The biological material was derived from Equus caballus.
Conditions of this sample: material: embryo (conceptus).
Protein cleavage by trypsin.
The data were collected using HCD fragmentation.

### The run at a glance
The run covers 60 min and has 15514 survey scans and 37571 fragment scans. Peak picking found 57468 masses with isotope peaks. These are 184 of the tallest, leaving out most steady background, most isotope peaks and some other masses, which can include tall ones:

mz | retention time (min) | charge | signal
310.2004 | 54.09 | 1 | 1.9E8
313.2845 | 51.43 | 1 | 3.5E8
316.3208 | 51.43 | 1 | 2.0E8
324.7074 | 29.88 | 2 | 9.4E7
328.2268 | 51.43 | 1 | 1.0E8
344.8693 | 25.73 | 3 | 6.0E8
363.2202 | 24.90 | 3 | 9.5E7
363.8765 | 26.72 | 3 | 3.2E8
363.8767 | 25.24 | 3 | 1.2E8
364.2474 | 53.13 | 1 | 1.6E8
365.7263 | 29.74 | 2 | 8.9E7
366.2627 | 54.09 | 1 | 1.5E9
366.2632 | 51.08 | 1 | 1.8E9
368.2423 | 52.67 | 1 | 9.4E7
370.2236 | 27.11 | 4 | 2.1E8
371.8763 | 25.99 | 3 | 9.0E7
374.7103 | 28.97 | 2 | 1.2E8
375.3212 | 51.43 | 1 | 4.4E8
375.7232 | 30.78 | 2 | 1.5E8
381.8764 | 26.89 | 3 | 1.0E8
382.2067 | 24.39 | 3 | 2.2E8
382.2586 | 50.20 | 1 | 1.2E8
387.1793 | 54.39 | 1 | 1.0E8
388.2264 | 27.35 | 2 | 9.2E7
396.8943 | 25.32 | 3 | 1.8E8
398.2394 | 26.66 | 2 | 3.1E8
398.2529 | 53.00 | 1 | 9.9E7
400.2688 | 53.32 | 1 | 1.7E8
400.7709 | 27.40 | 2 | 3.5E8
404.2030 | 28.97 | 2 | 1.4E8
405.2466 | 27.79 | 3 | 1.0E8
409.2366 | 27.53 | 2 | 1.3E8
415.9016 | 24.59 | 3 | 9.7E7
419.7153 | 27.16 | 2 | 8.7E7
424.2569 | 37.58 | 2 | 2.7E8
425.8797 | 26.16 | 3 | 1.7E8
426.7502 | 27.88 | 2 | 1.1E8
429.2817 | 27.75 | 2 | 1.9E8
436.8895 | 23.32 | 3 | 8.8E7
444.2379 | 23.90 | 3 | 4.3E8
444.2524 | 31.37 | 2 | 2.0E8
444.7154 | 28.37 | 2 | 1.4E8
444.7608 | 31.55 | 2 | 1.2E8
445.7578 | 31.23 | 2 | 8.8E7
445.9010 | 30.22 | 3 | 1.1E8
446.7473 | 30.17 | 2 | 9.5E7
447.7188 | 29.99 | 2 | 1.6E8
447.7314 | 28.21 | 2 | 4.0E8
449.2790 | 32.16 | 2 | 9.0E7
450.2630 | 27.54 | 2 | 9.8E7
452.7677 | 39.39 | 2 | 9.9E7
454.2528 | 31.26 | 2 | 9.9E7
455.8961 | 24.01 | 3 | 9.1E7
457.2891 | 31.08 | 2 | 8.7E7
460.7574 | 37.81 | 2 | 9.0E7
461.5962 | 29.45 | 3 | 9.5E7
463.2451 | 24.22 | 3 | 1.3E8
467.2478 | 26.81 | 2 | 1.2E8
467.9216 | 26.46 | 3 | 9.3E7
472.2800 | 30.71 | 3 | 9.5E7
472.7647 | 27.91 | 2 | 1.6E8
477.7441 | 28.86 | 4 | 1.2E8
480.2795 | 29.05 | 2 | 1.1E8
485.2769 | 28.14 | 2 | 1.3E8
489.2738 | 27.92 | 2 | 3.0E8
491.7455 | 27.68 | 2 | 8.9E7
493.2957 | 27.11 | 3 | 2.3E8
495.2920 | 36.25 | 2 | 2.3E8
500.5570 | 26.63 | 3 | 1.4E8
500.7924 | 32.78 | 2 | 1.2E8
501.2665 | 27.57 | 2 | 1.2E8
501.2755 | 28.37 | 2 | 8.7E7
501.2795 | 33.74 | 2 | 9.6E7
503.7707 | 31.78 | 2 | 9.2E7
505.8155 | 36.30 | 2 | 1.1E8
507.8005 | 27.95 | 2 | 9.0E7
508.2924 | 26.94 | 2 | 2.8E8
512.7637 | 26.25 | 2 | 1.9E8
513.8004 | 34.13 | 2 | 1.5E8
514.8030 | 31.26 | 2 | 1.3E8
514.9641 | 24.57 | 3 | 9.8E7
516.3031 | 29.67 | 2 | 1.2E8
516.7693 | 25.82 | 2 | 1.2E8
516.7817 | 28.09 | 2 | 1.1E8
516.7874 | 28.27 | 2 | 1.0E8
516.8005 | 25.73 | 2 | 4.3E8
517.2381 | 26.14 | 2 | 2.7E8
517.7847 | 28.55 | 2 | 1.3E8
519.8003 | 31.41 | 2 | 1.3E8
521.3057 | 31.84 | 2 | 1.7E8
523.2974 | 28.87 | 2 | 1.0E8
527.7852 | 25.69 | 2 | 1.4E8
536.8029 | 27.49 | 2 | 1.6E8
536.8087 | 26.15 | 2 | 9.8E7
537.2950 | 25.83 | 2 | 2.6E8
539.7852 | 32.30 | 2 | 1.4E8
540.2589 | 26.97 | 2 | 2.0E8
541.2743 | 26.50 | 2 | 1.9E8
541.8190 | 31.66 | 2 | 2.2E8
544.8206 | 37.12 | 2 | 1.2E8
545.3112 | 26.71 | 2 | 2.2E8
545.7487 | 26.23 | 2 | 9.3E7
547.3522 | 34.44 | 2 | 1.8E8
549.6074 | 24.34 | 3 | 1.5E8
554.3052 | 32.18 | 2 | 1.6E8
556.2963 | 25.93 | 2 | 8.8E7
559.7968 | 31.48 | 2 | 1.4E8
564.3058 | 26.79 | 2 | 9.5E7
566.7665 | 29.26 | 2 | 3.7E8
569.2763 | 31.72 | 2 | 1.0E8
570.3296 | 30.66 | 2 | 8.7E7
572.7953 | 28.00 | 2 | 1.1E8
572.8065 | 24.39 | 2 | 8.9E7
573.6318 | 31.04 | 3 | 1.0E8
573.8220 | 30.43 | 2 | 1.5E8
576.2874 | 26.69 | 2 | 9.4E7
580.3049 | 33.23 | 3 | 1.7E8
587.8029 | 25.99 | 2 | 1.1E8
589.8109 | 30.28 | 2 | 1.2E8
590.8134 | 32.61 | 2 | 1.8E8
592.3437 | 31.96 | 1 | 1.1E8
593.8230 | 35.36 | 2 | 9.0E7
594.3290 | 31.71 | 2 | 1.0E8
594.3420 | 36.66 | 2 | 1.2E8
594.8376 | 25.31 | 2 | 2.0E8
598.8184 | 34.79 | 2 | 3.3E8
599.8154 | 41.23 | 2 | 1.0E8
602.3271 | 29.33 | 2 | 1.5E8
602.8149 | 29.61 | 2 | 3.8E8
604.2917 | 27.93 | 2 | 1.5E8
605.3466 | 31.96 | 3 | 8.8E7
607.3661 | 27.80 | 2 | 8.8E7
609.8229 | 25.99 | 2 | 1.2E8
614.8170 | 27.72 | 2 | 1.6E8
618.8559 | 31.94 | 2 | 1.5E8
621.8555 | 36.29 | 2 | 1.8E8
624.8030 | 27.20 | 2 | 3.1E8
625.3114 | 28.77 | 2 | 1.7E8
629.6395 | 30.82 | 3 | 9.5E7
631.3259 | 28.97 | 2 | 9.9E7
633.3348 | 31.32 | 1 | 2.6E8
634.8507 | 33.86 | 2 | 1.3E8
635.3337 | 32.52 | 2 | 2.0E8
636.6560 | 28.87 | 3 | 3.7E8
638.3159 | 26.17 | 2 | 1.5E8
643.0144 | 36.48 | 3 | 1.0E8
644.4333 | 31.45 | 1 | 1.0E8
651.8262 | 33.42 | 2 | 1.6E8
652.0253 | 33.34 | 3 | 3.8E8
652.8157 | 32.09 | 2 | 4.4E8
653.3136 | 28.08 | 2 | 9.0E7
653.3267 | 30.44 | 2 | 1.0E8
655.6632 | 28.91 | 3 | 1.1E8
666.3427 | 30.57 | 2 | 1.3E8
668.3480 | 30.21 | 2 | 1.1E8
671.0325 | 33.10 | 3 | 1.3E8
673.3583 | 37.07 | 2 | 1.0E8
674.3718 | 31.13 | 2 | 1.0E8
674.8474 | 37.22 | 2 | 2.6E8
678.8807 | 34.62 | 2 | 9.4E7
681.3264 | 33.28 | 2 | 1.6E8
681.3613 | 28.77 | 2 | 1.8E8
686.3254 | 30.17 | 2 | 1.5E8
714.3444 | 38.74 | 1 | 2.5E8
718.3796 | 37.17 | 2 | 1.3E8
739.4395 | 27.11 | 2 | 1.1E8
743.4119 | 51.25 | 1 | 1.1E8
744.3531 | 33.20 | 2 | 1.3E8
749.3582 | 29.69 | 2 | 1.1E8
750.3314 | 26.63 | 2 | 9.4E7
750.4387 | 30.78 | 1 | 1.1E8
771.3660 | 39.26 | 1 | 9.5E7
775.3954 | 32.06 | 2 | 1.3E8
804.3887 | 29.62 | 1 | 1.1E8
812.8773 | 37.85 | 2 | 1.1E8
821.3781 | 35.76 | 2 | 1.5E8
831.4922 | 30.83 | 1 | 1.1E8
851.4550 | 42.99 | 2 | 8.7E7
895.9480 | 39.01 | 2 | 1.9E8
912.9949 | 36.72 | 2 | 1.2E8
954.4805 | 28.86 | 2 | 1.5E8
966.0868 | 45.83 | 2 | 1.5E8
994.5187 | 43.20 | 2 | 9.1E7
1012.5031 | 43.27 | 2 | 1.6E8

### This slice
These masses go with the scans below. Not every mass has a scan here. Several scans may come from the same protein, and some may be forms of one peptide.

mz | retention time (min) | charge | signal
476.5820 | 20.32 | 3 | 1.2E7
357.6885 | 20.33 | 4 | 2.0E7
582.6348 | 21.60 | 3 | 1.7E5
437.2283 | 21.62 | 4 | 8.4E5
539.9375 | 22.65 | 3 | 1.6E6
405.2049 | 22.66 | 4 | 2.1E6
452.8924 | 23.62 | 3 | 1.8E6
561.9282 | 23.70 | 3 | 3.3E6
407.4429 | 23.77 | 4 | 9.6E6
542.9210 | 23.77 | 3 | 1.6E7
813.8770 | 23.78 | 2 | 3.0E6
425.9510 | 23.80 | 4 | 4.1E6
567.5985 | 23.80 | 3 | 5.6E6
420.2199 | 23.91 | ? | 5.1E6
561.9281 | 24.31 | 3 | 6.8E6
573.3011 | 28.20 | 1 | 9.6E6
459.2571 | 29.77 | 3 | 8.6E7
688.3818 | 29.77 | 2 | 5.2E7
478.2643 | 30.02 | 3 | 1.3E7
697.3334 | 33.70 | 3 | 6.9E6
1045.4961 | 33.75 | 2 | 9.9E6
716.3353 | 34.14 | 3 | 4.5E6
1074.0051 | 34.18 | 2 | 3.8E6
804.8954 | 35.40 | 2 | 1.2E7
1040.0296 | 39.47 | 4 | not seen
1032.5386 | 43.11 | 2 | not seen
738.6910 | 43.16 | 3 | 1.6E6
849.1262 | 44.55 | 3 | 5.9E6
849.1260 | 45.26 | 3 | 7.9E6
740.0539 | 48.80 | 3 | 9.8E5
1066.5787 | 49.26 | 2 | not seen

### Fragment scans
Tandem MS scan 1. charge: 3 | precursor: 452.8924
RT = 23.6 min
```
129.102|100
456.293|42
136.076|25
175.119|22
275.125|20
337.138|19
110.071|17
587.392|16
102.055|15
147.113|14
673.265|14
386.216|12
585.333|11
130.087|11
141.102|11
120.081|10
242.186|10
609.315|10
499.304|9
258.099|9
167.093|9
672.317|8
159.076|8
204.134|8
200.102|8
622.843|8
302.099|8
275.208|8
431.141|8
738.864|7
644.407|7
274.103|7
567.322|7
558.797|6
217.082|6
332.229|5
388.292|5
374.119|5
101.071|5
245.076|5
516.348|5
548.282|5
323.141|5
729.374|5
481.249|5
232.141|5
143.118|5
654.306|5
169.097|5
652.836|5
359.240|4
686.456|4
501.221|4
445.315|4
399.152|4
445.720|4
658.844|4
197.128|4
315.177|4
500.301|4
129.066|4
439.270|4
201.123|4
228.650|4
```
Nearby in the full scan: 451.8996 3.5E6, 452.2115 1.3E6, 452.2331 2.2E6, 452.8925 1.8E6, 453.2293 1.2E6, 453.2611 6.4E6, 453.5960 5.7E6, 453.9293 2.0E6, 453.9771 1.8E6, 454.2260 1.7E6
Fragment assignments: 102.06 is imm E; 110.07 is imm H; 175.12 is y1+; 228.65 is y4++; 275.13 is b2+; 337.14 is b5++; 359.24 is y3+; 399.15 is internal PED[+57.0215]; 439.27 is y4-NH3+; 456.29 is y4+; 501.22 is b4+; 567.32 is y5-H2O+; 585.33 is y5+; 673.27 is b5+
Best hit: HHPED[+57.0215]VEPALR
Probability correct: 75%
Next best: HHPE[+57.0215]DVEPALR (confidence 15%)
Source protein: Aldo-keto reductase family 1 member A1 (NASP, F7CBN0)

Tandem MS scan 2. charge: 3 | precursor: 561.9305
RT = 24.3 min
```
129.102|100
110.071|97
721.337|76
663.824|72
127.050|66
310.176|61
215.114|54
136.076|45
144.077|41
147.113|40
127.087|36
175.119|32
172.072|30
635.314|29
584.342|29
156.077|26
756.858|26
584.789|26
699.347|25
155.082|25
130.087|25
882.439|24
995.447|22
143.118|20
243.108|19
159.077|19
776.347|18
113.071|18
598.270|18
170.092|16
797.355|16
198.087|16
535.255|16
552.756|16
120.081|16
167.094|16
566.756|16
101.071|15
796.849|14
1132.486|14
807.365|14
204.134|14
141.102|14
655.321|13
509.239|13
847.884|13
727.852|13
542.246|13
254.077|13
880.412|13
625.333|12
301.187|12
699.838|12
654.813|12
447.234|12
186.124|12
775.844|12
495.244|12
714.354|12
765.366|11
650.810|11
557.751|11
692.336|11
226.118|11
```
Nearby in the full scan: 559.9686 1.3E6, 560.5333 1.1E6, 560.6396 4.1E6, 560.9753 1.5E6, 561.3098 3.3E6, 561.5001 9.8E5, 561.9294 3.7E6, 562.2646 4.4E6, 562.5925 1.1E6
Fragment assignments: 110.07 is imm H; 129.10 is y1-H2O+; 130.09 is y1-NH3+; 136.08 is imm Y; 144.08 is a1+; 147.11 is y1+; 159.08 is internal GT; 172.07 is b1+; 215.11 is a2+; 243.11 is b2+; 310.18 is y2+; 447.23 is y3+; 535.26 is y8++; 584.79 is y9++; 635.31 is y5+; 654.81 is y11-H2O++; 663.82 is y11++; 721.34 is y12++; 756.86 is y13++
Best hit: [+57.0215]-NADGTVRYDSTHYK
Probability correct: 85%
Next best: something else (confidence 15%)
Source protein: Aldo-keto reductase family 1 member A1 (NASP, F7CBN0)

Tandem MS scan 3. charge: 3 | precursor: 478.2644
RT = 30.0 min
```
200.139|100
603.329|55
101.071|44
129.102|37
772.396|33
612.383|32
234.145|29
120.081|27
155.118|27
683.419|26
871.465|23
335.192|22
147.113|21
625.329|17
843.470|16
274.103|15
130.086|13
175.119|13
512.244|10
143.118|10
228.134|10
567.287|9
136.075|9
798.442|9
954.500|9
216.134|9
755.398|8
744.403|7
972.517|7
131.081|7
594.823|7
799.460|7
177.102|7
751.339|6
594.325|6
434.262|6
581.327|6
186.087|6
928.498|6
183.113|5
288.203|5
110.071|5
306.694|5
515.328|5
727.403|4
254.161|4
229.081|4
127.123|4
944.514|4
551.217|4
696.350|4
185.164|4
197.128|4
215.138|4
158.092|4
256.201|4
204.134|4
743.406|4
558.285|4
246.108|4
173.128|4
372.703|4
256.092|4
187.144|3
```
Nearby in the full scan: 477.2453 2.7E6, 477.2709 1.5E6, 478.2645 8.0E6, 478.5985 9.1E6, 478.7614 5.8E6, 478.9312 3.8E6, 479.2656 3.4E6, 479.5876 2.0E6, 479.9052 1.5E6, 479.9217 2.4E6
Fragment assignments: 101.07 is a1+; 120.08 is imm F; 129.10 is y1-H2O+; 130.09 is y1-NH3+; 147.11 is y1+; 197.13 is internal VP; 200.14 is a2+; 216.13 is y2-H2O+; 228.13 is b2+; 234.15 is y2+; 254.16 is internal PR; 335.19 is y3+; 434.26 is y4+; 512.24 is internal PREE; 581.33 is y5+; 594.33 is y10-H2O++; 594.82 is y10-H2O++ M+1; 603.33 is y10++; 625.33 is internal PREEL; 772.40 is internal PREELF
Best hit: [+57.0215]-AVPREELFVTSK
Probability correct: 70%
Next best: something else (confidence 30%)
Source protein: Aldo-keto reductase family 1 member A1 (NASP, F7CBN0), if the peptide is right

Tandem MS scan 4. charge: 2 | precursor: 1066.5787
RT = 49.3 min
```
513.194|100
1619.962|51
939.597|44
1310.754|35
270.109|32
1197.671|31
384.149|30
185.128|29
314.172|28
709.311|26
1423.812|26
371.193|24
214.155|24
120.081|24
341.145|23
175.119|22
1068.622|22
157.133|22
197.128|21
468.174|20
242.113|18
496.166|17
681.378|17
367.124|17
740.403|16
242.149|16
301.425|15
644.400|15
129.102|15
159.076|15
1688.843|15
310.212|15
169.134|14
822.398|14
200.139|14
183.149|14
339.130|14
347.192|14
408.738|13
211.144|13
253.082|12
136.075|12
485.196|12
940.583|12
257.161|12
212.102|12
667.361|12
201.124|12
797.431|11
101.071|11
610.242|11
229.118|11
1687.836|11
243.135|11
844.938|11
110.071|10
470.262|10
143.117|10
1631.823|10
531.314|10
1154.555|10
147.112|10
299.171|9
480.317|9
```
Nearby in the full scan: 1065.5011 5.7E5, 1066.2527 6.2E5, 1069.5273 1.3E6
Fragment assignments: 129.10 is y1-H2O+; 147.11 is y1+; 157.13 is internal LA-CO; 169.13 is internal PV-CO; 185.13 is internal LA; 197.13 is internal PV; 212.10 is internal PN; 242.11 is a2+; 243.14 is internal LE; 270.11 is b2+; 310.21 is internal PVL; 314.17 is internal LAE; 341.15 is internal PNE; 347.19 is y3+; 367.12 is b3-NH3+; 384.15 is b3+; 480.32 is internal PVVLA; 485.20 is a4+; 496.17 is b4-NH3+; 513.19 is b4+; 531.31 is y5+; 610.24 is b5+; 644.40 is y6+; 681.38 is internal PVLLEE; 709.31 is b6+; 822.40 is b7+; 939.60 is y9+; 1068.62 is y10+; 1197.67 is y11+; 1310.75 is y12+; 1619.96 is y15+
Best hit: [+57.0215]-DPNEPVLLEEPVVLALAEK
Probability correct: 50%
Next best: D[+57.0215]PNEPVLLEEPVVLALAEK (confidence 20%); something else (confidence 30%)
Source protein: Aldo-keto reductase family 1 member A1 (NASP, F7CBN0), if the peptide is right

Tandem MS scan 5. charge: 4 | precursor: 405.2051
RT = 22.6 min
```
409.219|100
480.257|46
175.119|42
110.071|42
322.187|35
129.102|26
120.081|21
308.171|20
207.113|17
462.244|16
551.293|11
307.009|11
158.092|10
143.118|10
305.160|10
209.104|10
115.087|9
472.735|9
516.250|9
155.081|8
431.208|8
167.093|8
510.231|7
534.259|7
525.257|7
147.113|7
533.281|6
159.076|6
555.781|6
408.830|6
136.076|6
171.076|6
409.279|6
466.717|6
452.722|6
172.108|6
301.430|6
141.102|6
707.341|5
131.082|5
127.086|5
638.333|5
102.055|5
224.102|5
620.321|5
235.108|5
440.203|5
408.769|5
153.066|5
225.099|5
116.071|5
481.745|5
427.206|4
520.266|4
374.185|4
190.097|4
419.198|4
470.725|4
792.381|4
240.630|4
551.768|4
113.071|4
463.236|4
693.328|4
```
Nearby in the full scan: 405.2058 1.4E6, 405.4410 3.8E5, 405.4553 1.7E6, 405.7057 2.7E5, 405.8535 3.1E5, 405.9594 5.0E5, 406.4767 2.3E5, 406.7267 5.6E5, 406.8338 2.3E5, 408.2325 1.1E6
Fragment assignments: 110.07 is imm H; 120.08 is imm F; 127.09 is internal PG-CO; 131.08 is internal SA-CO; 143.12 is a2+; 155.08 is internal PG; 158.09 is y1-NH3+; 159.08 is internal SA; 175.12 is y1+; 207.11 is internal SF-CO; 209.10 is internal AH; 225.10 is internal HS; 235.11 is internal SF; 240.63 is y4++; 305.16 is y2-NH3+; 308.17 is b3+; 322.19 is y2+; 409.22 is y3+; 462.24 is y4-H2O+; 480.26 is y4+; 510.23 is b5+; 525.26 is b11-H2O++; 533.28 is y5-H2O+; 534.26 is b11++; 551.29 is y5+; 620.32 is b6-H2O+
Best hit: VAHSDKPGSTSAASFR
Probability correct: 99%
Source protein: Vesicle-associated membrane protein-associated protein A (VAPA, A0A3Q2H6V0)

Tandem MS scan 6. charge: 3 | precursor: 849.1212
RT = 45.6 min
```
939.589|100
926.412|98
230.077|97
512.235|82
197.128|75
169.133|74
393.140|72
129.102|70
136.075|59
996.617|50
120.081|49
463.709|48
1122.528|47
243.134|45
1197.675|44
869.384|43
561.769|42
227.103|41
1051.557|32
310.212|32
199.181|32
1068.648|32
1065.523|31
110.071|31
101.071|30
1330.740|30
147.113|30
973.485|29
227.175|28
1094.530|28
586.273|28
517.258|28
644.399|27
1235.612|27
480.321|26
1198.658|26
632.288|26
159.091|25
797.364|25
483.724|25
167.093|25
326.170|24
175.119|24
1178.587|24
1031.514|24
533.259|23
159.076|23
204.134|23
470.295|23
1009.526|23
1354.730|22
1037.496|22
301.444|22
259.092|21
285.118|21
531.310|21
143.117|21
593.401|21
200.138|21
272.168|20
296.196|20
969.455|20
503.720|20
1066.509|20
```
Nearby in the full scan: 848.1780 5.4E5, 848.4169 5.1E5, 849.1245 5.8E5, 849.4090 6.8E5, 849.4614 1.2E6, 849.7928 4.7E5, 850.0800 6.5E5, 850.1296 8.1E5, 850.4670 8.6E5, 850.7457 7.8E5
Fragment assignments: 101.07 is a1+; 129.10 is y1-H2O+; 147.11 is y1+; 159.09 is imm W; 296.20 is internal PVV; 310.21 is internal PVL; 326.17 is internal EPV; 463.71 is b7++; 470.30 is y9++; 480.32 is internal PVVLA; 503.72 is b8-NH3++; 512.24 is b8++; 531.31 is y5+; 561.77 is b9++; 586.27 is b4+; 593.40 is internal PVVLAL; 644.40 is y6+; 797.36 is b6+; 926.41 is b7+; 939.59 is y9+; 1094.53 is a9+; 1122.53 is b9+; 1197.68 is y11+; 1235.61 is b10+
Best hit: [+57.0215]-AWRDPNEPVLLEEPVVLALAEK
Probability correct: 55%
Next best: AWRD[+57.0215]PNEPVLLEEPVVLALAEK (confidence 15%); something else (confidence 30%)
Source protein: Aldo-keto reductase family 1 member A1 (NASP, F7CBN0), if the peptide is right

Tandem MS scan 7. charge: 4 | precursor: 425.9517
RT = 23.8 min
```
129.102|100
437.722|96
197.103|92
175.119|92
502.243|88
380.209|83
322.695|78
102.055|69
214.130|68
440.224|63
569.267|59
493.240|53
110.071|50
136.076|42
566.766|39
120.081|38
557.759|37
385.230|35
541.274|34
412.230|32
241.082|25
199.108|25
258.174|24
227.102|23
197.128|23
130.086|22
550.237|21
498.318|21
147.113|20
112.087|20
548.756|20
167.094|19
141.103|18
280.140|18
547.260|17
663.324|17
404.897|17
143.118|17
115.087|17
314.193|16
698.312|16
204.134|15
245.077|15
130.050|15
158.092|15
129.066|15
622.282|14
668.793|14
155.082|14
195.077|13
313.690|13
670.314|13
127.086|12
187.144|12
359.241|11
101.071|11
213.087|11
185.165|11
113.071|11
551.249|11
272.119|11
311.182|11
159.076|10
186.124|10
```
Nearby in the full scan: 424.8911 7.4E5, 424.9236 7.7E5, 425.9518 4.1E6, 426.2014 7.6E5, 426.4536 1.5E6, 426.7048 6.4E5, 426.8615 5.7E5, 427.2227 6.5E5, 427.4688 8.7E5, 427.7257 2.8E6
Fragment assignments: 102.06 is imm E; 112.09 is imm R-NH3; 158.09 is y1-NH3+; 175.12 is y1+; 197.10 is b2-NH3+; 199.11 is internal PE-CO; 214.13 is b2+; 227.10 is internal PE; 245.08 is internal ED; 258.17 is y4++; 311.18 is b3+; 313.69 is y5-H2O++; 314.19 is y2-NH3+; 322.70 is y5++; 380.21 is y6++; 385.23 is y3-NH3+; 412.23 is a4+; 437.72 is y7++; 440.22 is b4+; 493.24 is y8-H2O++; 498.32 is y4-NH3+; 502.24 is y8++; 541.27 is a5+; 557.76 is y9-H2O++; 566.77 is y9++; 569.27 is b5+; 622.28 is y10-H2O++; 670.31 is a6+; 698.31 is b6+
Best hit: GRPEEEEDDELARR
Probability correct: 99%
Source protein: Oxygen-dependent coproporphyrinogen-III oxidase, mitochondrial (CPOX, A0A9L0R251)

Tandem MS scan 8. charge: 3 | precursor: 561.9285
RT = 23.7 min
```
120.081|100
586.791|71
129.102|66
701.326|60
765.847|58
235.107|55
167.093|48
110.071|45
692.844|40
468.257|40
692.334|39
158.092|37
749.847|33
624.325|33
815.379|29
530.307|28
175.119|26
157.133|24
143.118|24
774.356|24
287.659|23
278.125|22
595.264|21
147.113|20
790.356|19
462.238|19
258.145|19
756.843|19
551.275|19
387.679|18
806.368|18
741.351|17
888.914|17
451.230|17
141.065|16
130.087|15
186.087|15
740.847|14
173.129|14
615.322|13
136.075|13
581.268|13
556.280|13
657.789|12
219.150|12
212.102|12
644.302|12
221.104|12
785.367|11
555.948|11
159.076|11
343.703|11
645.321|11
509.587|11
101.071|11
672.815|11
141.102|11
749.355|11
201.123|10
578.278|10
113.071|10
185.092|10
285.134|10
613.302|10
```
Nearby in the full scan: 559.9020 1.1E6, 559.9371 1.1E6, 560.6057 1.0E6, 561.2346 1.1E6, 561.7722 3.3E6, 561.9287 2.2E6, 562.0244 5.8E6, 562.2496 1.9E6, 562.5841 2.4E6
Fragment assignments: 110.07 is imm H; 129.10 is y1-H2O+; 130.09 is y1-NH3+; 136.08 is imm Y; 147.11 is y1+; 158.09 is a2+; 186.09 is b2+; 613.30 is y9++; 692.33 is y5+; 740.85 is y12-H2O++; 741.35 is y12-H2O++ M+1; 749.85 is y12++; 785.37 is y13++
Best hit: NADGTVRYDSTH[+57.0215]YK
Probability correct: 20%
Next best: NADGTVRYD[+57.0215]STHYK (confidence 15%); something else (confidence 65%)
Source protein: Aldo-keto reductase family 1 member A1 (NASP, F7CBN0), if the peptide is right

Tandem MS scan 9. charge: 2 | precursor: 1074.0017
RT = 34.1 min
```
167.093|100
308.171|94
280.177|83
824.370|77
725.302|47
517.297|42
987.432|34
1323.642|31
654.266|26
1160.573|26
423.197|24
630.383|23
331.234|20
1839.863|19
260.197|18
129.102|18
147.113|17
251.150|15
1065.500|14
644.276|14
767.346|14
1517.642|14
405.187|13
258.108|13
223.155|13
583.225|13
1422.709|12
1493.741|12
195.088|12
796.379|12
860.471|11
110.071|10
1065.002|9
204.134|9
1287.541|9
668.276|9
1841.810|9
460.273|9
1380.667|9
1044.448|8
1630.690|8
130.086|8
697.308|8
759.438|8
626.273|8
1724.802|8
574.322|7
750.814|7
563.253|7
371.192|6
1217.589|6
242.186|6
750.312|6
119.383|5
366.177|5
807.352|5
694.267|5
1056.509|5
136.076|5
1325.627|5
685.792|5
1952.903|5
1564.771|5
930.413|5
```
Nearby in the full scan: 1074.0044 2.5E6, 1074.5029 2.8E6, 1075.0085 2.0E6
Fragment assignments: 110.07 is imm H; 129.10 is y1-H2O+; 130.09 is y1-NH3+; 136.08 is imm Y; 147.11 is y1+; 167.09 is a1+; 242.19 is y2-H2O+; 258.11 is internal GEA; 260.20 is y2+; 280.18 is a2+; 308.17 is b2+; 331.23 is y3+; 371.19 is internal IGEA; 405.19 is b3-H2O+; 423.20 is b3+; 460.27 is y4+; 517.30 is y5+; 583.23 is b4+; 626.27 is a5+; 630.38 is y6+; 644.28 is b11++; 654.27 is b5+; 685.79 is b12-H2O++; 697.31 is a6+; 725.30 is b6+; 750.31 is b13-H2O++; 750.81 is b13-NH3++; 796.38 is a7+; 807.35 is b14-NH3++; 824.37 is b7+; 860.47 is y8+; 987.43 is b8+; 1044.45 is b9+; 1065.00 is precursor-H2O++; 1065.50 is precursor-NH3++; 1160.57 is y11+; 1287.54 is b11+; 1323.64 is y12+; 1422.71 is y13+; 1493.74 is y14+; 1517.64 is b13+; 1564.77 is y15+; 1630.69 is b14+; 1724.80 is y16+; 1839.86 is y17+; 1952.90 is y18+
Best hit: H[+57.0215]IDC[+57.0215]AAVYGNETEIGEALK
Probability correct: 70%
Next best: [+57.0215]-HIDC[+57.0215]AAVYGNETEIGEALK (confidence 15%)
Source protein: Aldo-keto reductase family 1 member A1 (NASP, F7CBN0)

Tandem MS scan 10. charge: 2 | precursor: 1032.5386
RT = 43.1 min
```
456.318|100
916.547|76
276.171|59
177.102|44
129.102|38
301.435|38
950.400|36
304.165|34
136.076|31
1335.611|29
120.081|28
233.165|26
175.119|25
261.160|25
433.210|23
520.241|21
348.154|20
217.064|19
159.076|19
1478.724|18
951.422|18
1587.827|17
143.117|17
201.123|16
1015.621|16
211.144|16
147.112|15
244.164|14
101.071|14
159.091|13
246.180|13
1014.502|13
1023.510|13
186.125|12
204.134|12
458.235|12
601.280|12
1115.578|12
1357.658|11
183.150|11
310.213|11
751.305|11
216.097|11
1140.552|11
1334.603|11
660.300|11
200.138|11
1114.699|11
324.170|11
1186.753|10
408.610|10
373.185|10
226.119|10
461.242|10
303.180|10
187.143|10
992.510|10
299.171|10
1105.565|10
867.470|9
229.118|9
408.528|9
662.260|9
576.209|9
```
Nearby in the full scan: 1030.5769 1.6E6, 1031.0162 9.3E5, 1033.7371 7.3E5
Fragment assignments: 101.07 is imm Q; 120.08 is imm F; 129.10 is y1-H2O+; 136.08 is imm Y; 147.11 is y1+; 177.10 is a1+; 183.15 is internal IP-CO; 201.12 is internal VE-CO; 211.14 is internal IP; 229.12 is internal VE; 246.18 is y2+; 276.17 is a2+; 299.17 is internal QAV; 304.17 is b2+; 310.21 is internal PLV; 348.15 is internal PSY; 433.21 is b3+; 456.32 is y4+; 461.24 is internal PSYI; 520.24 is b4+; 662.26 is b5-H2O+; 751.31 is b6+; 916.55 is y8+; 950.40 is b8+; 1015.62 is y9+; 1114.70 is y10+
Best hit: [+57.0215]-FVESC[+57.0215]AQAVVPSYIPLVK
Probability correct: 75%
Next best: something else (confidence 25%)
Source protein: Oxygen-dependent coproporphyrinogen-III oxidase, mitochondrial (CPOX, A0A9L0R251), if the peptide is right

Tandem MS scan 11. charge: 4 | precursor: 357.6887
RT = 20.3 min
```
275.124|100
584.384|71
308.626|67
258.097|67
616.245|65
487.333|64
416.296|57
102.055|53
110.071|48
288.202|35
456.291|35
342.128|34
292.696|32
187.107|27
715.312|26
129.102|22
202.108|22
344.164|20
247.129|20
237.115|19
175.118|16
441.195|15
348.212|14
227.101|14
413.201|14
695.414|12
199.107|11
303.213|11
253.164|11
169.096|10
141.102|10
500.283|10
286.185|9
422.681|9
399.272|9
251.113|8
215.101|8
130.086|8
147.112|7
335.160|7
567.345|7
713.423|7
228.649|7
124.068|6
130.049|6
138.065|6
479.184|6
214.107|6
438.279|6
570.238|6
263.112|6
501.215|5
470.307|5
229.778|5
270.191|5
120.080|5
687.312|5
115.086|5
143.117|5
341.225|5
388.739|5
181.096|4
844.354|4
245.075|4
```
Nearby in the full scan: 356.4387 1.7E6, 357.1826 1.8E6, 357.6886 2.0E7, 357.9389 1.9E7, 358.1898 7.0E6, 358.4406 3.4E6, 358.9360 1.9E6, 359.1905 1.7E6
Fragment assignments: 102.06 is imm E; 110.07 is imm H; 129.10 is y1-H2O+; 130.09 is y1-NH3+; 138.07 is b2++; 141.10 is internal PA-CO; 147.11 is y1+; 169.10 is internal PA; 187.11 is internal DV-CO; 199.11 is internal PE-CO; 215.10 is internal DV; 227.10 is internal PE; 245.08 is internal ED; 247.13 is a2+; 251.11 is b4++; 270.19 is internal LR; 275.12 is b2+; 286.19 is y2-NH3+; 292.70 is y5++; 303.21 is y2+; 308.63 is b5++; 341.23 is internal ALR; 342.13 is internal PED; 348.21 is y6-H2O++; 399.27 is y3-NH3+; 416.30 is y3+; 422.68 is b7++; 438.28 is internal PALR; 441.20 is internal PEDV; 470.31 is y4-NH3+; 479.18 is internal HPED; 487.33 is y4+; 501.22 is b4+; 570.24 is internal PEDVE; 584.38 is y5+; 616.25 is b5+; 695.41 is y6-H2O+; 713.42 is y6+; 715.31 is b6+; 844.35 is b7+
Best hit: HHPEDVEPALRK
Probability correct: 99%
Source protein: Aldo-keto reductase family 1 member A1 (NASP, F7CBN0)

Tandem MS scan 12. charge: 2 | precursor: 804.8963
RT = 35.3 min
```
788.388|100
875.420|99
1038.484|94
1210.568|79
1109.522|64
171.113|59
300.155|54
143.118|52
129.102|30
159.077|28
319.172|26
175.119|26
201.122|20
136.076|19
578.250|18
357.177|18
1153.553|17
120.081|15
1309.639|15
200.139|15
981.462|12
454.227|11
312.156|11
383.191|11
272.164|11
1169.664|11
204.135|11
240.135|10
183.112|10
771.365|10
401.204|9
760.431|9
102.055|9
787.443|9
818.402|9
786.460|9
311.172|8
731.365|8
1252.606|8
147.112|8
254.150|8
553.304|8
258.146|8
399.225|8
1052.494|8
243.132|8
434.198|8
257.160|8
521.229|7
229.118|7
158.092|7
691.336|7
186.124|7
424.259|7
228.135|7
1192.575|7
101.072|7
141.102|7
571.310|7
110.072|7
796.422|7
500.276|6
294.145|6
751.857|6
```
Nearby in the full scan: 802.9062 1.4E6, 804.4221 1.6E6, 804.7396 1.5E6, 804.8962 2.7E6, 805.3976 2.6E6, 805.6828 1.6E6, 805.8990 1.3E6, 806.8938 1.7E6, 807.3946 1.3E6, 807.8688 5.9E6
Fragment assignments: 102.06 is imm E; 136.08 is imm Y; 143.12 is a2+; 158.09 is y1-NH3+; 171.11 is b2+; 175.12 is y1+; 183.11 is internal VT-H2O; 201.12 is internal VT; 229.12 is internal EV; 240.14 is internal LGS-H2O; 243.13 is internal LE; 258.15 is internal LGS; 300.16 is b3+; 399.23 is b4+; 401.20 is internal EVTA; 434.20 is y3+; 521.23 is y4+; 571.31 is b6+; 578.25 is y5+; 691.34 is y6+; 771.37 is y7-NH3+; 788.39 is y7+; 875.42 is y8+; 1038.48 is y9+; 1109.52 is y10+; 1210.57 is y11+; 1309.64 is y12+
Best hit: GLEVTAYSPLGSSD[+57.0215]R
Probability correct: 75%
Next best: something else (confidence 25%)
Source protein: Aldo-keto reductase family 1 member A1 (NASP, F7CBN0), if the peptide is right

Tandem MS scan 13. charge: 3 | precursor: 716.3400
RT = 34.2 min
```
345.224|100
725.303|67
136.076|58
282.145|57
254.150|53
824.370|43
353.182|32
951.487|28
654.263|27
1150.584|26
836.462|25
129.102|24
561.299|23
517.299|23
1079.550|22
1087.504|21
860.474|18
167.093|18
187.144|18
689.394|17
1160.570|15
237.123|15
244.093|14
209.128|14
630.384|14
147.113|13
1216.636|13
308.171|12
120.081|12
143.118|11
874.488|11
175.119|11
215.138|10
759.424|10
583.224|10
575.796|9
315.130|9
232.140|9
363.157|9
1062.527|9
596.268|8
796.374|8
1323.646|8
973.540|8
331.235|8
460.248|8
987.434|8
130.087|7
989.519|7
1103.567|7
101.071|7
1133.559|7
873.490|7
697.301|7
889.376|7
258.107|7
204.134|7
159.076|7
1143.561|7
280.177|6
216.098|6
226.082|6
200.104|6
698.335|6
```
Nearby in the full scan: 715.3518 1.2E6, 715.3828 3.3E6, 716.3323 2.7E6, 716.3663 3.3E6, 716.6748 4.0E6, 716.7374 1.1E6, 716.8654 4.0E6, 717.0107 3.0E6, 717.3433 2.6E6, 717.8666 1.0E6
Fragment assignments: 129.10 is y1-H2O+; 130.09 is y1-NH3+; 136.08 is imm Y; 147.11 is y1+; 167.09 is a1+; 258.11 is internal GEA; 280.18 is a2+; 308.17 is b2+; 331.24 is y3+; 363.16 is b6++; 517.30 is y5+; 583.22 is b4+; 630.38 is y6+; 654.26 is b5+; 725.30 is b6+; 759.42 is y7+; 796.37 is a7+; 824.37 is b7+; 860.47 is y8+; 987.43 is b8+; 989.52 is y9+; 1103.57 is y10+; 1143.56 is y11-NH3+; 1160.57 is y11+; 1323.65 is y12+
Best hit: H[+57.0215]IDC[+57.0215]AAVYGNETEIGEALK
Probability correct: 50%
Next best: [+57.0215]-HIDC[+57.0215]AAVYGNETEIGEALK (confidence 20%); something else (confidence 30%)
Source protein: Aldo-keto reductase family 1 member A1 (NASP, F7CBN0), if the peptide is right

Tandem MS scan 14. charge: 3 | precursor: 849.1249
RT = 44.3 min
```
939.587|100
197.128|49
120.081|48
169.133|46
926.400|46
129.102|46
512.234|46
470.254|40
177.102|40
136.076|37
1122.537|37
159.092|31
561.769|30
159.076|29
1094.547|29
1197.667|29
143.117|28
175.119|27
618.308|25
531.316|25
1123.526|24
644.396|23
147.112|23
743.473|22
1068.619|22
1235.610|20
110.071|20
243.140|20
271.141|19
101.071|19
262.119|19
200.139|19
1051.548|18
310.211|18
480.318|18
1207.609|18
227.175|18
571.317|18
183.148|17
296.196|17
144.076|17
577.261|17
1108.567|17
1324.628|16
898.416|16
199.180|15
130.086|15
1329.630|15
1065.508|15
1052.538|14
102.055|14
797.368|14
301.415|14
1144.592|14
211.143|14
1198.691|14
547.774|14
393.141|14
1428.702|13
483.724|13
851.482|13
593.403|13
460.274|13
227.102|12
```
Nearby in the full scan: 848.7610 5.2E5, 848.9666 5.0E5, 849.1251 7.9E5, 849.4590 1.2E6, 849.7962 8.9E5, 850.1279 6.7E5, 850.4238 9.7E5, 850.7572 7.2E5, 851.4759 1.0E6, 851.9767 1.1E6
Fragment assignments: 101.07 is a1+; 102.06 is imm E; 129.10 is y1-H2O+; 130.09 is y1-NH3+; 147.11 is y1+; 159.09 is imm W; 296.20 is internal PVV; 310.21 is internal PVL; 460.27 is y4+; 480.32 is internal PVVLA; 512.23 is b8++; 531.32 is y5+; 561.77 is b9++; 593.40 is internal PVVLAL; 618.31 is b10++; 644.40 is y6+; 743.47 is y7+; 797.37 is b6+; 898.42 is a7+; 926.40 is b7+; 939.59 is y9+; 1068.62 is y10+; 1122.54 is b9+; 1197.67 is y11+; 1235.61 is b10+
Best hit: [+57.0215]-AWRDPNEPVLLEEPVVLALAEK
Probability correct: 50%
Next best: AWRD[+57.0215]PNEPVLLEEPVVLALAEK (confidence 20%); something else (confidence 30%)
Source protein: Aldo-keto reductase family 1 member A1 (NASP, F7CBN0), if the peptide is right

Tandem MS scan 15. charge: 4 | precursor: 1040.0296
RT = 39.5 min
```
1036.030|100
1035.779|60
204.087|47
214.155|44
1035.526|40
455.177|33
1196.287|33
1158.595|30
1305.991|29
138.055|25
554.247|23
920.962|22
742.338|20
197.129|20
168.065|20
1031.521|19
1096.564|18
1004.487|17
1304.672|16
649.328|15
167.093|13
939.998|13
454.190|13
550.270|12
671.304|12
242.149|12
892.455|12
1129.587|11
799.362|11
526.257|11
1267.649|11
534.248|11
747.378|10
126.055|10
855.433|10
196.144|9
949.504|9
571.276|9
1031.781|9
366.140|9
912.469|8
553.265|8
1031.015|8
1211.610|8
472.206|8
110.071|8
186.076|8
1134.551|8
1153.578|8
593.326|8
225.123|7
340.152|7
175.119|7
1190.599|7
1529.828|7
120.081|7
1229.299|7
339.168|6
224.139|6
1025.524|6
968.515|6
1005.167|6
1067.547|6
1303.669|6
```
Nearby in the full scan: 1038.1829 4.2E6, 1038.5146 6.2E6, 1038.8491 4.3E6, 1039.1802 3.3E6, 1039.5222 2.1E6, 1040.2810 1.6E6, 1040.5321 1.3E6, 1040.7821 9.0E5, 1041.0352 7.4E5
Fragment assignments: 110.07 is imm H; 175.12 is y1+; 214.16 is a2+; 224.14 is b2-H2O+; 225.12 is b2-NH3+; 242.15 is b2+; 339.17 is b3-H2O+; 340.15 is b3-NH3+; 454.19 is b4-H2O+; 455.18 is b4-NH3+; 472.21 is b4+; 534.25 is y4+; 553.27 is b5-H2O+; 554.25 is b5-NH3+; 571.28 is b5+; 671.30 is y5+; 742.34 is y6+; 855.43 is y7+; 892.46 is y15++; 968.52 is y8+; 1035.53 is precursor-H2O++++; 1035.78 is precursor-NH3++++; 1036.03 is precursor-NH3++++ M+1; 1096.56 is y28+++; 1129.59 is y29+++; 1158.60 is y30+++; 1196.29 is y31+++; 1211.61 is y10+; 1229.30 is y32+++; 1267.65 is y33+++; 1304.67 is b34+++; 1305.99 is y34+++
Best hit: QIDDVLSVASVRPAVLQVEC[+57.0215]H[+57.0215]PYLAQNELIAHC[+57.0215]QAR
Probability correct: 15%
Next best: QIDDVLSVASVRPAVLQVE[+57.0215]C[+57.0215]HPYLAQNELIAHC[+57.0215]QAR (confidence 10%); something else (confidence 75%)
Source protein: Aldo-keto reductase family 1 member A1 (NASP, F7CBN0), if the peptide is right

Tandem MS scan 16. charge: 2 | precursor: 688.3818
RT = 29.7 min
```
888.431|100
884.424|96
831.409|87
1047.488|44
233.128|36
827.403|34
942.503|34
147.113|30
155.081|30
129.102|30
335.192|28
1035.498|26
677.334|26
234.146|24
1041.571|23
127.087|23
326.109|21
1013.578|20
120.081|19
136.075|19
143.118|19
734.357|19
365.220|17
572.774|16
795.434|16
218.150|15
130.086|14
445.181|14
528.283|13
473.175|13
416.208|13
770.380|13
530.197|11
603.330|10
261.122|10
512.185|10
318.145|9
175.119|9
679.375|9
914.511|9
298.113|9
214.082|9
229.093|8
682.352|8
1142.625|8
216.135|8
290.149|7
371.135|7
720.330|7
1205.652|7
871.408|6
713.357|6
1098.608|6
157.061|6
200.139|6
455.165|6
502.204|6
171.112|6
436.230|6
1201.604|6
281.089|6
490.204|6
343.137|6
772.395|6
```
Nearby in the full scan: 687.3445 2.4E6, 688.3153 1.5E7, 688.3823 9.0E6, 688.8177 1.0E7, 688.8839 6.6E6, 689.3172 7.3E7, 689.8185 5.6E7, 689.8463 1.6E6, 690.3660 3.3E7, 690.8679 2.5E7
Fragment assignments: 120.08 is imm F; 129.10 is y1-H2O+; 130.09 is y1-NH3+; 143.12 is a2+; 147.11 is y1+; 171.11 is b2+; 216.14 is y2-H2O+; 234.15 is y2+; 335.19 is y3+; 603.33 is y10++; 679.38 is precursor-H2O++; 682.35 is b6+; 772.40 is internal PREELF; 795.43 is b7+; 914.51 is a8+; 942.50 is b8+; 1013.58 is a9+; 1041.57 is b9+; 1142.63 is b10+; 1205.65 is y10+
Best hit: AVPREELFVTSK
Probability correct: 99%
Source protein: Aldo-keto reductase family 1 member A1 (NASP, F7CBN0)
Probably mixed in: GGGGNFGPGPGSNFR (2+, m/z 689.32): 175.12 is y1+; 229.09 is b4+; 343.14 is b5+; 436.23 is y3+; 490.20 is b6+; 677.33 is y6+; 734.36 is y7+; 831.41 is y8+; 888.43 is y9+; 1035.50 is y10+

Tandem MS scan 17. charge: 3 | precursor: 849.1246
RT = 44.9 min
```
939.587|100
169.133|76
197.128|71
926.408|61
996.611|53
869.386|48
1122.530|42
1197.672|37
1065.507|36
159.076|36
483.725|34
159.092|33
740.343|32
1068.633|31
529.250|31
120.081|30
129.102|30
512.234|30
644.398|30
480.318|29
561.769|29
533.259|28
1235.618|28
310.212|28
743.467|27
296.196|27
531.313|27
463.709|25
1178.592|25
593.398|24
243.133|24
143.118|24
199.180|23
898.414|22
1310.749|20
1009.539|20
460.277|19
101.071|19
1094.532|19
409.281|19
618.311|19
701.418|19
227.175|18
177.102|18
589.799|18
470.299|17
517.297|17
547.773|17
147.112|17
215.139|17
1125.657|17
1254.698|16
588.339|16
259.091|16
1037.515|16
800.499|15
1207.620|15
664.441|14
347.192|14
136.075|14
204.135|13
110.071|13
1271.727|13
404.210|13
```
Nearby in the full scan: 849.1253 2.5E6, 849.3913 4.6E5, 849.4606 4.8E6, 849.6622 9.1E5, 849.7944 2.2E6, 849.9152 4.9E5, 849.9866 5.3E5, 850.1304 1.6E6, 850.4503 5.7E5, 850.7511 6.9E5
Fragment assignments: 129.10 is y1-H2O+; 147.11 is y1+; 159.09 is imm W; 296.20 is internal PVV; 310.21 is internal PVL; 347.19 is y3+; 409.28 is internal PVVL; 460.28 is y4+; 463.71 is b7++; 470.30 is y9++; 480.32 is internal PVVLA; 512.23 is b8++; 529.25 is b4+; 531.31 is y5+; 561.77 is b9++; 593.40 is internal PVVLAL; 618.31 is b10++; 644.40 is y6+; 740.34 is b6+; 743.47 is y7+; 898.41 is a7+; 926.41 is b7+; 939.59 is y9+; 1068.63 is y10+; 1094.53 is a9+; 1122.53 is b9+; 1197.67 is y11+; 1207.62 is a10+; 1235.62 is b10+; 1310.75 is y12+
Best hit: AWRDPNE[+57.0215]PVLLEEPVVLALAEK
Probability correct: 75%
Next best: something else (confidence 25%)
Source protein: Aldo-keto reductase family 1 member A1 (NASP, F7CBN0), if the peptide is right

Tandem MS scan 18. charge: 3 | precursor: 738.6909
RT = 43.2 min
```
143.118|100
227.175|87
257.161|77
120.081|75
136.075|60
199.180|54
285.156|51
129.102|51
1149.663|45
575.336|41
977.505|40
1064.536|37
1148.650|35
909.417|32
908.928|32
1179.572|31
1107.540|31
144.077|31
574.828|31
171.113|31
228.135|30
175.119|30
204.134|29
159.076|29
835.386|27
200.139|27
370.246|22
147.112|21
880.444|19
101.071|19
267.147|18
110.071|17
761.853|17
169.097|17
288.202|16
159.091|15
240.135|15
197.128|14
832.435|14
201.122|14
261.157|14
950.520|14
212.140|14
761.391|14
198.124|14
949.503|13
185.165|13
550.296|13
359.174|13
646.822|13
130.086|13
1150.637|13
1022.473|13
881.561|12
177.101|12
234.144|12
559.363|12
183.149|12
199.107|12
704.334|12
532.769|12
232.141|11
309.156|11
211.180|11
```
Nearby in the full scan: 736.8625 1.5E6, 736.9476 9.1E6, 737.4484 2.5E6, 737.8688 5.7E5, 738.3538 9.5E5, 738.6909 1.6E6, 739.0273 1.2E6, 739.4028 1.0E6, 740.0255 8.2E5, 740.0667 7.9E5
Fragment assignments: 120.08 is imm F; 143.12 is a2+; 171.11 is b2+; 175.12 is y1+; 200.14 is a3+; 228.14 is b3+; 257.16 is a4+; 267.15 is b4-H2O+; 285.16 is b4+; 532.77 is y9++; 550.30 is y4+; 646.82 is y11++; 704.33 is y12++; 761.85 is y13++; 835.39 is y14++; 880.44 is y7+; 908.93 is y15++; 977.51 is y8+; 1022.47 is y18++; 1064.54 is y9+; 1107.54 is precursor++; 1179.57 is y10+
Best hit: GIGGIFFDDLDSPSKDEVFR
Probability correct: 99%
Source protein: Oxygen-dependent coproporphyrinogen-III oxidase, mitochondrial (CPOX, A0A9L0R251)

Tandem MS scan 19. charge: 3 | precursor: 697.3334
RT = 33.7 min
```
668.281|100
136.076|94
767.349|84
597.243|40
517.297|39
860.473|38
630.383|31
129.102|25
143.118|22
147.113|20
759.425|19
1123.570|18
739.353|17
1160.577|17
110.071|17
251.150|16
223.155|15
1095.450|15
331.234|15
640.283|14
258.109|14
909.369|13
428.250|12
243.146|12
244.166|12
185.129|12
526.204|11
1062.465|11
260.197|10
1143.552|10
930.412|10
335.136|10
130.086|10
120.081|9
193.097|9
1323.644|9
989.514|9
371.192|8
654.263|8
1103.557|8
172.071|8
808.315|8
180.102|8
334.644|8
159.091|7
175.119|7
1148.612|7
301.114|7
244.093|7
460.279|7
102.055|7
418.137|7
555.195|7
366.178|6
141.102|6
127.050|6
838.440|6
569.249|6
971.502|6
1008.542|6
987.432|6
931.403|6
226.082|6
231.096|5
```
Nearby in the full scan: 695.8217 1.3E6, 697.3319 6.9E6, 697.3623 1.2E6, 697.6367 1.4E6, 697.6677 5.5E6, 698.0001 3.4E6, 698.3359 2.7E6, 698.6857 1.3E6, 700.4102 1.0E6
Fragment assignments: 102.06 is imm E; 110.07 is imm H; 129.10 is y1-H2O+; 130.09 is y1-NH3+; 136.08 is imm Y; 147.11 is y1+; 172.07 is internal GN; 185.13 is internal AL; 223.16 is a2+; 226.08 is internal NE-H2O; 231.10 is internal ET; 244.09 is internal NE; 251.15 is b2+; 258.11 is internal GEA; 260.20 is y2+; 301.11 is internal GNE; 331.23 is y3+; 334.64 is b6++; 335.14 is internal YGN; 366.18 is b3+; 371.19 is internal IGEA; 418.14 is internal DC[+57.0215]AA; 460.28 is y4+; 517.30 is y5+; 526.20 is b4+; 569.25 is a5+; 597.24 is b5+; 630.38 is y6+; 640.28 is a6+; 668.28 is b6+; 739.35 is a7+; 759.43 is y7+; 767.35 is b7+; 860.47 is y8+; 930.41 is b8+; 971.50 is y9-H2O+; 987.43 is b9+; 989.51 is y9+; 1103.56 is y10+; 1143.55 is y11-NH3+; 1160.58 is y11+; 1323.64 is y12+
Best hit: HIDC[+57.0215]AAVYGNETEIGEALK
Probability correct: 99%
Source protein: Aldo-keto reductase family 1 member A1 (NASP, F7CBN0)

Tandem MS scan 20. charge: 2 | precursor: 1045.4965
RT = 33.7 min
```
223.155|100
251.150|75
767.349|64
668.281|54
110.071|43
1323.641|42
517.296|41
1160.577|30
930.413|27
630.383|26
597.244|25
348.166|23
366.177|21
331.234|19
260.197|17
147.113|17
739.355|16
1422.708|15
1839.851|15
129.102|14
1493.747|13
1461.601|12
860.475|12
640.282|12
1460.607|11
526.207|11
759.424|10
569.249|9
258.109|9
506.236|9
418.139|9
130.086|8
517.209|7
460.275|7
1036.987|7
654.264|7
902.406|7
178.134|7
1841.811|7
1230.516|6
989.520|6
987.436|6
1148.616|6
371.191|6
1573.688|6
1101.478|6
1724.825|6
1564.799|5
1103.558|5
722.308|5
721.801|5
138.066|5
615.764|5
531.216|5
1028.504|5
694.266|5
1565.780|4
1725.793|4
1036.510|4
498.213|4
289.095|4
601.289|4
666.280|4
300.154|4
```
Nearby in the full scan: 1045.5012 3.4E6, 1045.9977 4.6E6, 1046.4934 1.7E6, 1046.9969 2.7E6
Same neutral mass as scan 19, at another charge and at about the same time. Recurring here: scan 19's y5+, y6+, y7+, y8+, y9+, y10+, y11+ and y12+.
Fragment assignments: 110.07 is imm H; 129.10 is y1-H2O+; 130.09 is y1-NH3+; 147.11 is y1+; 223.16 is a2+; 251.15 is b2+; 258.11 is internal GEA; 260.20 is y2+; 300.15 is internal EIG; 331.23 is y3+; 348.17 is b3-H2O+; 366.18 is b3+; 371.19 is internal IGEA; 418.14 is internal DC[+57.0215]AA; 460.28 is y4+; 498.21 is a4+; 517.30 is y5+; 526.21 is b4+; 569.25 is a5+; 597.24 is b5+; 615.76 is b11++; 630.38 is y6+; 640.28 is a6+; 668.28 is b6+; 721.80 is b13-H2O++; 722.31 is b13-H2O++ M+1; 739.36 is a7+; 759.42 is y7+; 767.35 is b7+; 860.48 is y8+; 930.41 is b8+; 987.44 is b9+; 989.52 is y9+; 1036.99 is precursor-NH3++; 1101.48 is b10+; 1103.56 is y10+; 1160.58 is y11+; 1230.52 is b11+; 1323.64 is y12+; 1422.71 is y13+; 1460.61 is b13+; 1461.60 is b13+ M+1; 1493.75 is y14+; 1573.69 is b14+; 1724.83 is y16+; 1839.85 is y17+
Best hit: HIDC[+57.0215]AAVYGNETEIGEALK
Probability correct: 99%
Source protein: Aldo-keto reductase family 1 member A1 (NASP, F7CBN0)

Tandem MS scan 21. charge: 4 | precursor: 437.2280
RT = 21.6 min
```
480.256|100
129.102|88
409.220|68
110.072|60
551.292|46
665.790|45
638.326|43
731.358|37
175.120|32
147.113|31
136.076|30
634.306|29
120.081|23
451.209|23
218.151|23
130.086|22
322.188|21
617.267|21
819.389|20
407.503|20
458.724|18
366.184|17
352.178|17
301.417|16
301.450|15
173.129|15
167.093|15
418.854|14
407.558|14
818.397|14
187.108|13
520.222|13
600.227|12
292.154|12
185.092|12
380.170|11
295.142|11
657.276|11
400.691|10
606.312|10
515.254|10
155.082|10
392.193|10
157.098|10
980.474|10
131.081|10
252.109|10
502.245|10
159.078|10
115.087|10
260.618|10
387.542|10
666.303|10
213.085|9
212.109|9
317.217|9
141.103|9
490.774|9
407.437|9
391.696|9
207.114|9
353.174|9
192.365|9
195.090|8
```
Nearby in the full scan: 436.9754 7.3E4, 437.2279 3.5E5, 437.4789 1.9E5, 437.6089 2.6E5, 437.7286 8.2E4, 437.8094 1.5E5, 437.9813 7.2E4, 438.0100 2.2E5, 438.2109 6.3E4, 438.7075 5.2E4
Compared with scan 5, this peptide measures about 128.09 Da heavier. Shared peaks include scan 5's y1+, y2+, y3+, y4+ and y5+. Moved by the same mass: scan 5's b5+ to 638.33 (b6+ here).
Fragment assignments: 110.07 is imm H; 120.08 is imm F; 141.10 is b3-H2O++; 175.12 is y1+; 322.19 is y2+; 392.19 is y3-NH3+; 409.22 is y3+; 480.26 is y4+; 551.29 is y5+; 638.33 is b6+; 980.47 is y10+
Best hit: KVAHSDKPGSTSAASFR
Probability correct: 90%
Source protein: Vesicle-associated membrane protein-associated protein A (VAPA, A0A3Q2H6V0)

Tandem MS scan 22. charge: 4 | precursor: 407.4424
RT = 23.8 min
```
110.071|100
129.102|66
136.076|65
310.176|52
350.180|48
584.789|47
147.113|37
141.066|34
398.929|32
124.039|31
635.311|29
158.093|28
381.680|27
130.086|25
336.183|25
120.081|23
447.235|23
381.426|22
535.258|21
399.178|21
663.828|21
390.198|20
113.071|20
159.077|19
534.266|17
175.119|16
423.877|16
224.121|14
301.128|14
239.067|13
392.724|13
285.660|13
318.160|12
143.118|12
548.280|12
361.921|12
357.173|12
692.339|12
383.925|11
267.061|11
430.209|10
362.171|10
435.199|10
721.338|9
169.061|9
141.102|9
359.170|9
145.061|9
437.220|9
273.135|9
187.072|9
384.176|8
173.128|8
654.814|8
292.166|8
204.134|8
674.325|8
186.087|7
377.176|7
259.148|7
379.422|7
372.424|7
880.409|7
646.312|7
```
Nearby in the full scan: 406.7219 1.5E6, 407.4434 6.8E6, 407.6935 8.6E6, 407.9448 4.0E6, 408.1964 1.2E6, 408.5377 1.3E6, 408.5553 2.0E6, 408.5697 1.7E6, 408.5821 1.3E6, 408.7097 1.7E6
Relative to scan 2, the neutral mass is about 57.03 Da lighter. Recurring here: that scan's y1+, y2+, y3+, y5+, y8++, y9++, y11++ and y12++.
Fragment assignments: 110.07 is imm H; 129.10 is y1-H2O+; 130.09 is y1-NH3+; 136.08 is imm Y; 141.07 is internal GT-H2O; 147.11 is y1+; 158.09 is a2+; 159.08 is internal GT; 169.06 is b2-NH3+; 186.09 is b2+; 187.07 is internal AD; 224.12 is y3++; 273.14 is internal HY-CO; 292.17 is y2-H2O+; 301.13 is internal HY; 310.18 is y2+; 318.16 is y5++; 357.17 is y8+++; 390.20 is y9+++; 423.88 is y10+++; 430.21 is y3-NH3+; 435.20 is internal RYD; 447.24 is y3+; 534.27 is internal VRYD; 535.26 is y8++; 548.28 is y4+; 584.79 is y9++; 635.31 is y5+; 654.81 is y11-H2O++; 663.83 is y11++; 721.34 is y12++
Best hit: NADGTVRYDSTHYK
Probability correct: 99%
Source protein: Aldo-keto reductase family 1 member A1 (NASP, F7CBN0)

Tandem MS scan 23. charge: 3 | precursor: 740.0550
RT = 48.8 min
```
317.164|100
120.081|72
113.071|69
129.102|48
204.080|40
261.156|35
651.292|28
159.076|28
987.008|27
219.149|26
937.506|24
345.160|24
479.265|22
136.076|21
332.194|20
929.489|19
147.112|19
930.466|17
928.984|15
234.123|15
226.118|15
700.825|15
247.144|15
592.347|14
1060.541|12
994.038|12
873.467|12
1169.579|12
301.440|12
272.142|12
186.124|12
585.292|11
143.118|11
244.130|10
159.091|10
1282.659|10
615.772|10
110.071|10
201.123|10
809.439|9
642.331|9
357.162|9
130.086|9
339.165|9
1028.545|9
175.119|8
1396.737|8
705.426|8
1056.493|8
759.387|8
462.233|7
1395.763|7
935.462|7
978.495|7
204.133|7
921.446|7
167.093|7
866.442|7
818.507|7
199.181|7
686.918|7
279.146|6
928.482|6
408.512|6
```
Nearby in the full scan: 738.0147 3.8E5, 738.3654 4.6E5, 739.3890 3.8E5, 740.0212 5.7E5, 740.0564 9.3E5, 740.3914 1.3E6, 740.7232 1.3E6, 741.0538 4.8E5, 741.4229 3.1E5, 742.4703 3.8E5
Fragment assignments: none made
Best hit: no peptide assigned

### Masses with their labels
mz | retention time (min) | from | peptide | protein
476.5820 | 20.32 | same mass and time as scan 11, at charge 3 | HHPEDVEPALRK | NASP
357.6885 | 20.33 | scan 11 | HHPEDVEPALRK | NASP
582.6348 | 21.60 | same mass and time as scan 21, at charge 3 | KVAHSDKPGSTSAASFR | VAPA
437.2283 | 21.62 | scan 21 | KVAHSDKPGSTSAASFR | VAPA
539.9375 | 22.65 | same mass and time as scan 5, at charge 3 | VAHSDKPGSTSAASFR | VAPA
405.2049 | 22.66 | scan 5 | VAHSDKPGSTSAASFR | VAPA
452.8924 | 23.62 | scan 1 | HHPED[+57.0215]VEPALR (site uncertain) | NASP
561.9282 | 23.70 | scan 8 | NADGTVRYDSTH[+57.0215]YK (only a guess) | NASP, if the peptide is right
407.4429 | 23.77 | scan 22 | NADGTVRYDSTHYK | NASP
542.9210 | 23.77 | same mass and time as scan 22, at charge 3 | NADGTVRYDSTHYK | NASP
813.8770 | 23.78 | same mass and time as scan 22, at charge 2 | NADGTVRYDSTHYK | NASP
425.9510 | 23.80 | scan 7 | GRPEEEEDDELARR | CPOX
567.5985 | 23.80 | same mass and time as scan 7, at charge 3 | GRPEEEEDDELARR | CPOX
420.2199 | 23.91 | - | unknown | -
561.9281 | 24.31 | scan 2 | [+57.0215]-NADGTVRYDSTHYK | NASP
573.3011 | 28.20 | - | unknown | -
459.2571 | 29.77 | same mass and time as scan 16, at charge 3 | AVPREELFVTSK | NASP
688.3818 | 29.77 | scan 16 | AVPREELFVTSK | NASP
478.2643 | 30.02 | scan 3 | [+57.0215]-AVPREELFVTSK (uncertain) | NASP, if the peptide is right
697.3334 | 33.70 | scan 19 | HIDC[+57.0215]AAVYGNETEIGEALK | NASP
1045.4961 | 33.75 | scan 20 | HIDC[+57.0215]AAVYGNETEIGEALK | NASP
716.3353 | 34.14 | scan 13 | H[+57.0215]IDC[+57.0215]AAVYGNETEIGEALK (uncertain) | NASP, if the peptide is right
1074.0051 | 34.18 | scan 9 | H[+57.0215]IDC[+57.0215]AAVYGNETEIGEALK (site uncertain) | NASP
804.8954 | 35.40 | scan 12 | GLEVTAYSPLGSSD[+57.0215]R (uncertain) | NASP, if the peptide is right
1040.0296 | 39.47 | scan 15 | QIDDVLSVASVRPAVLQVEC[+57.0215]H[+57.0215]PYLAQNELIAHC[+57.0215]QAR (only a guess) | NASP, if the peptide is right
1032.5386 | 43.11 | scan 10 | [+57.0215]-FVESC[+57.0215]AQAVVPSYIPLVK (uncertain) | CPOX, if the peptide is right
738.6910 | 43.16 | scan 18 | GIGGIFFDDLDSPSKDEVFR | CPOX
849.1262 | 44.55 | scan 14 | [+57.0215]-AWRDPNEPVLLEEPVVLALAEK (uncertain) | NASP, if the peptide is right
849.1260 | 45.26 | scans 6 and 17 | AWRDPNE[+57.0215]PVLLEEPVVLALAEK (uncertain) | NASP, if the peptide is right
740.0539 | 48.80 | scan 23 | unknown | -
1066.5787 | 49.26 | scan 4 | [+57.0215]-DPNEPVLLEEPVVLALAEK (uncertain) | NASP, if the peptide is right

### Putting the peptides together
- Scans 1, 2, 9, 11, 16, 19, 20 and 22: 5 peptides of Aldo-keto reductase family 1 member A1 (NASP, F7CBN0). These scans cover residues 42-60, 68-79, 85-96 and 127-140 of its 766 residues. Scans 3, 4, 6, 8, 12, 13, 14, 15 and 17 may belong here too.
- Scans 5 and 21: 2 peptides of Vesicle-associated membrane protein-associated protein A (VAPA, A0A3Q2H6V0). These scans cover residues 276-292 of its 320 residues.
- Scans 7 and 18: 2 peptides of Oxygen-dependent coproporphyrinogen-III oxidase, mitochondrial (CPOX, A0A9L0R251). These scans cover residues 89-102 and 309-328 of its 430 residues. Scan 10 may belong here too.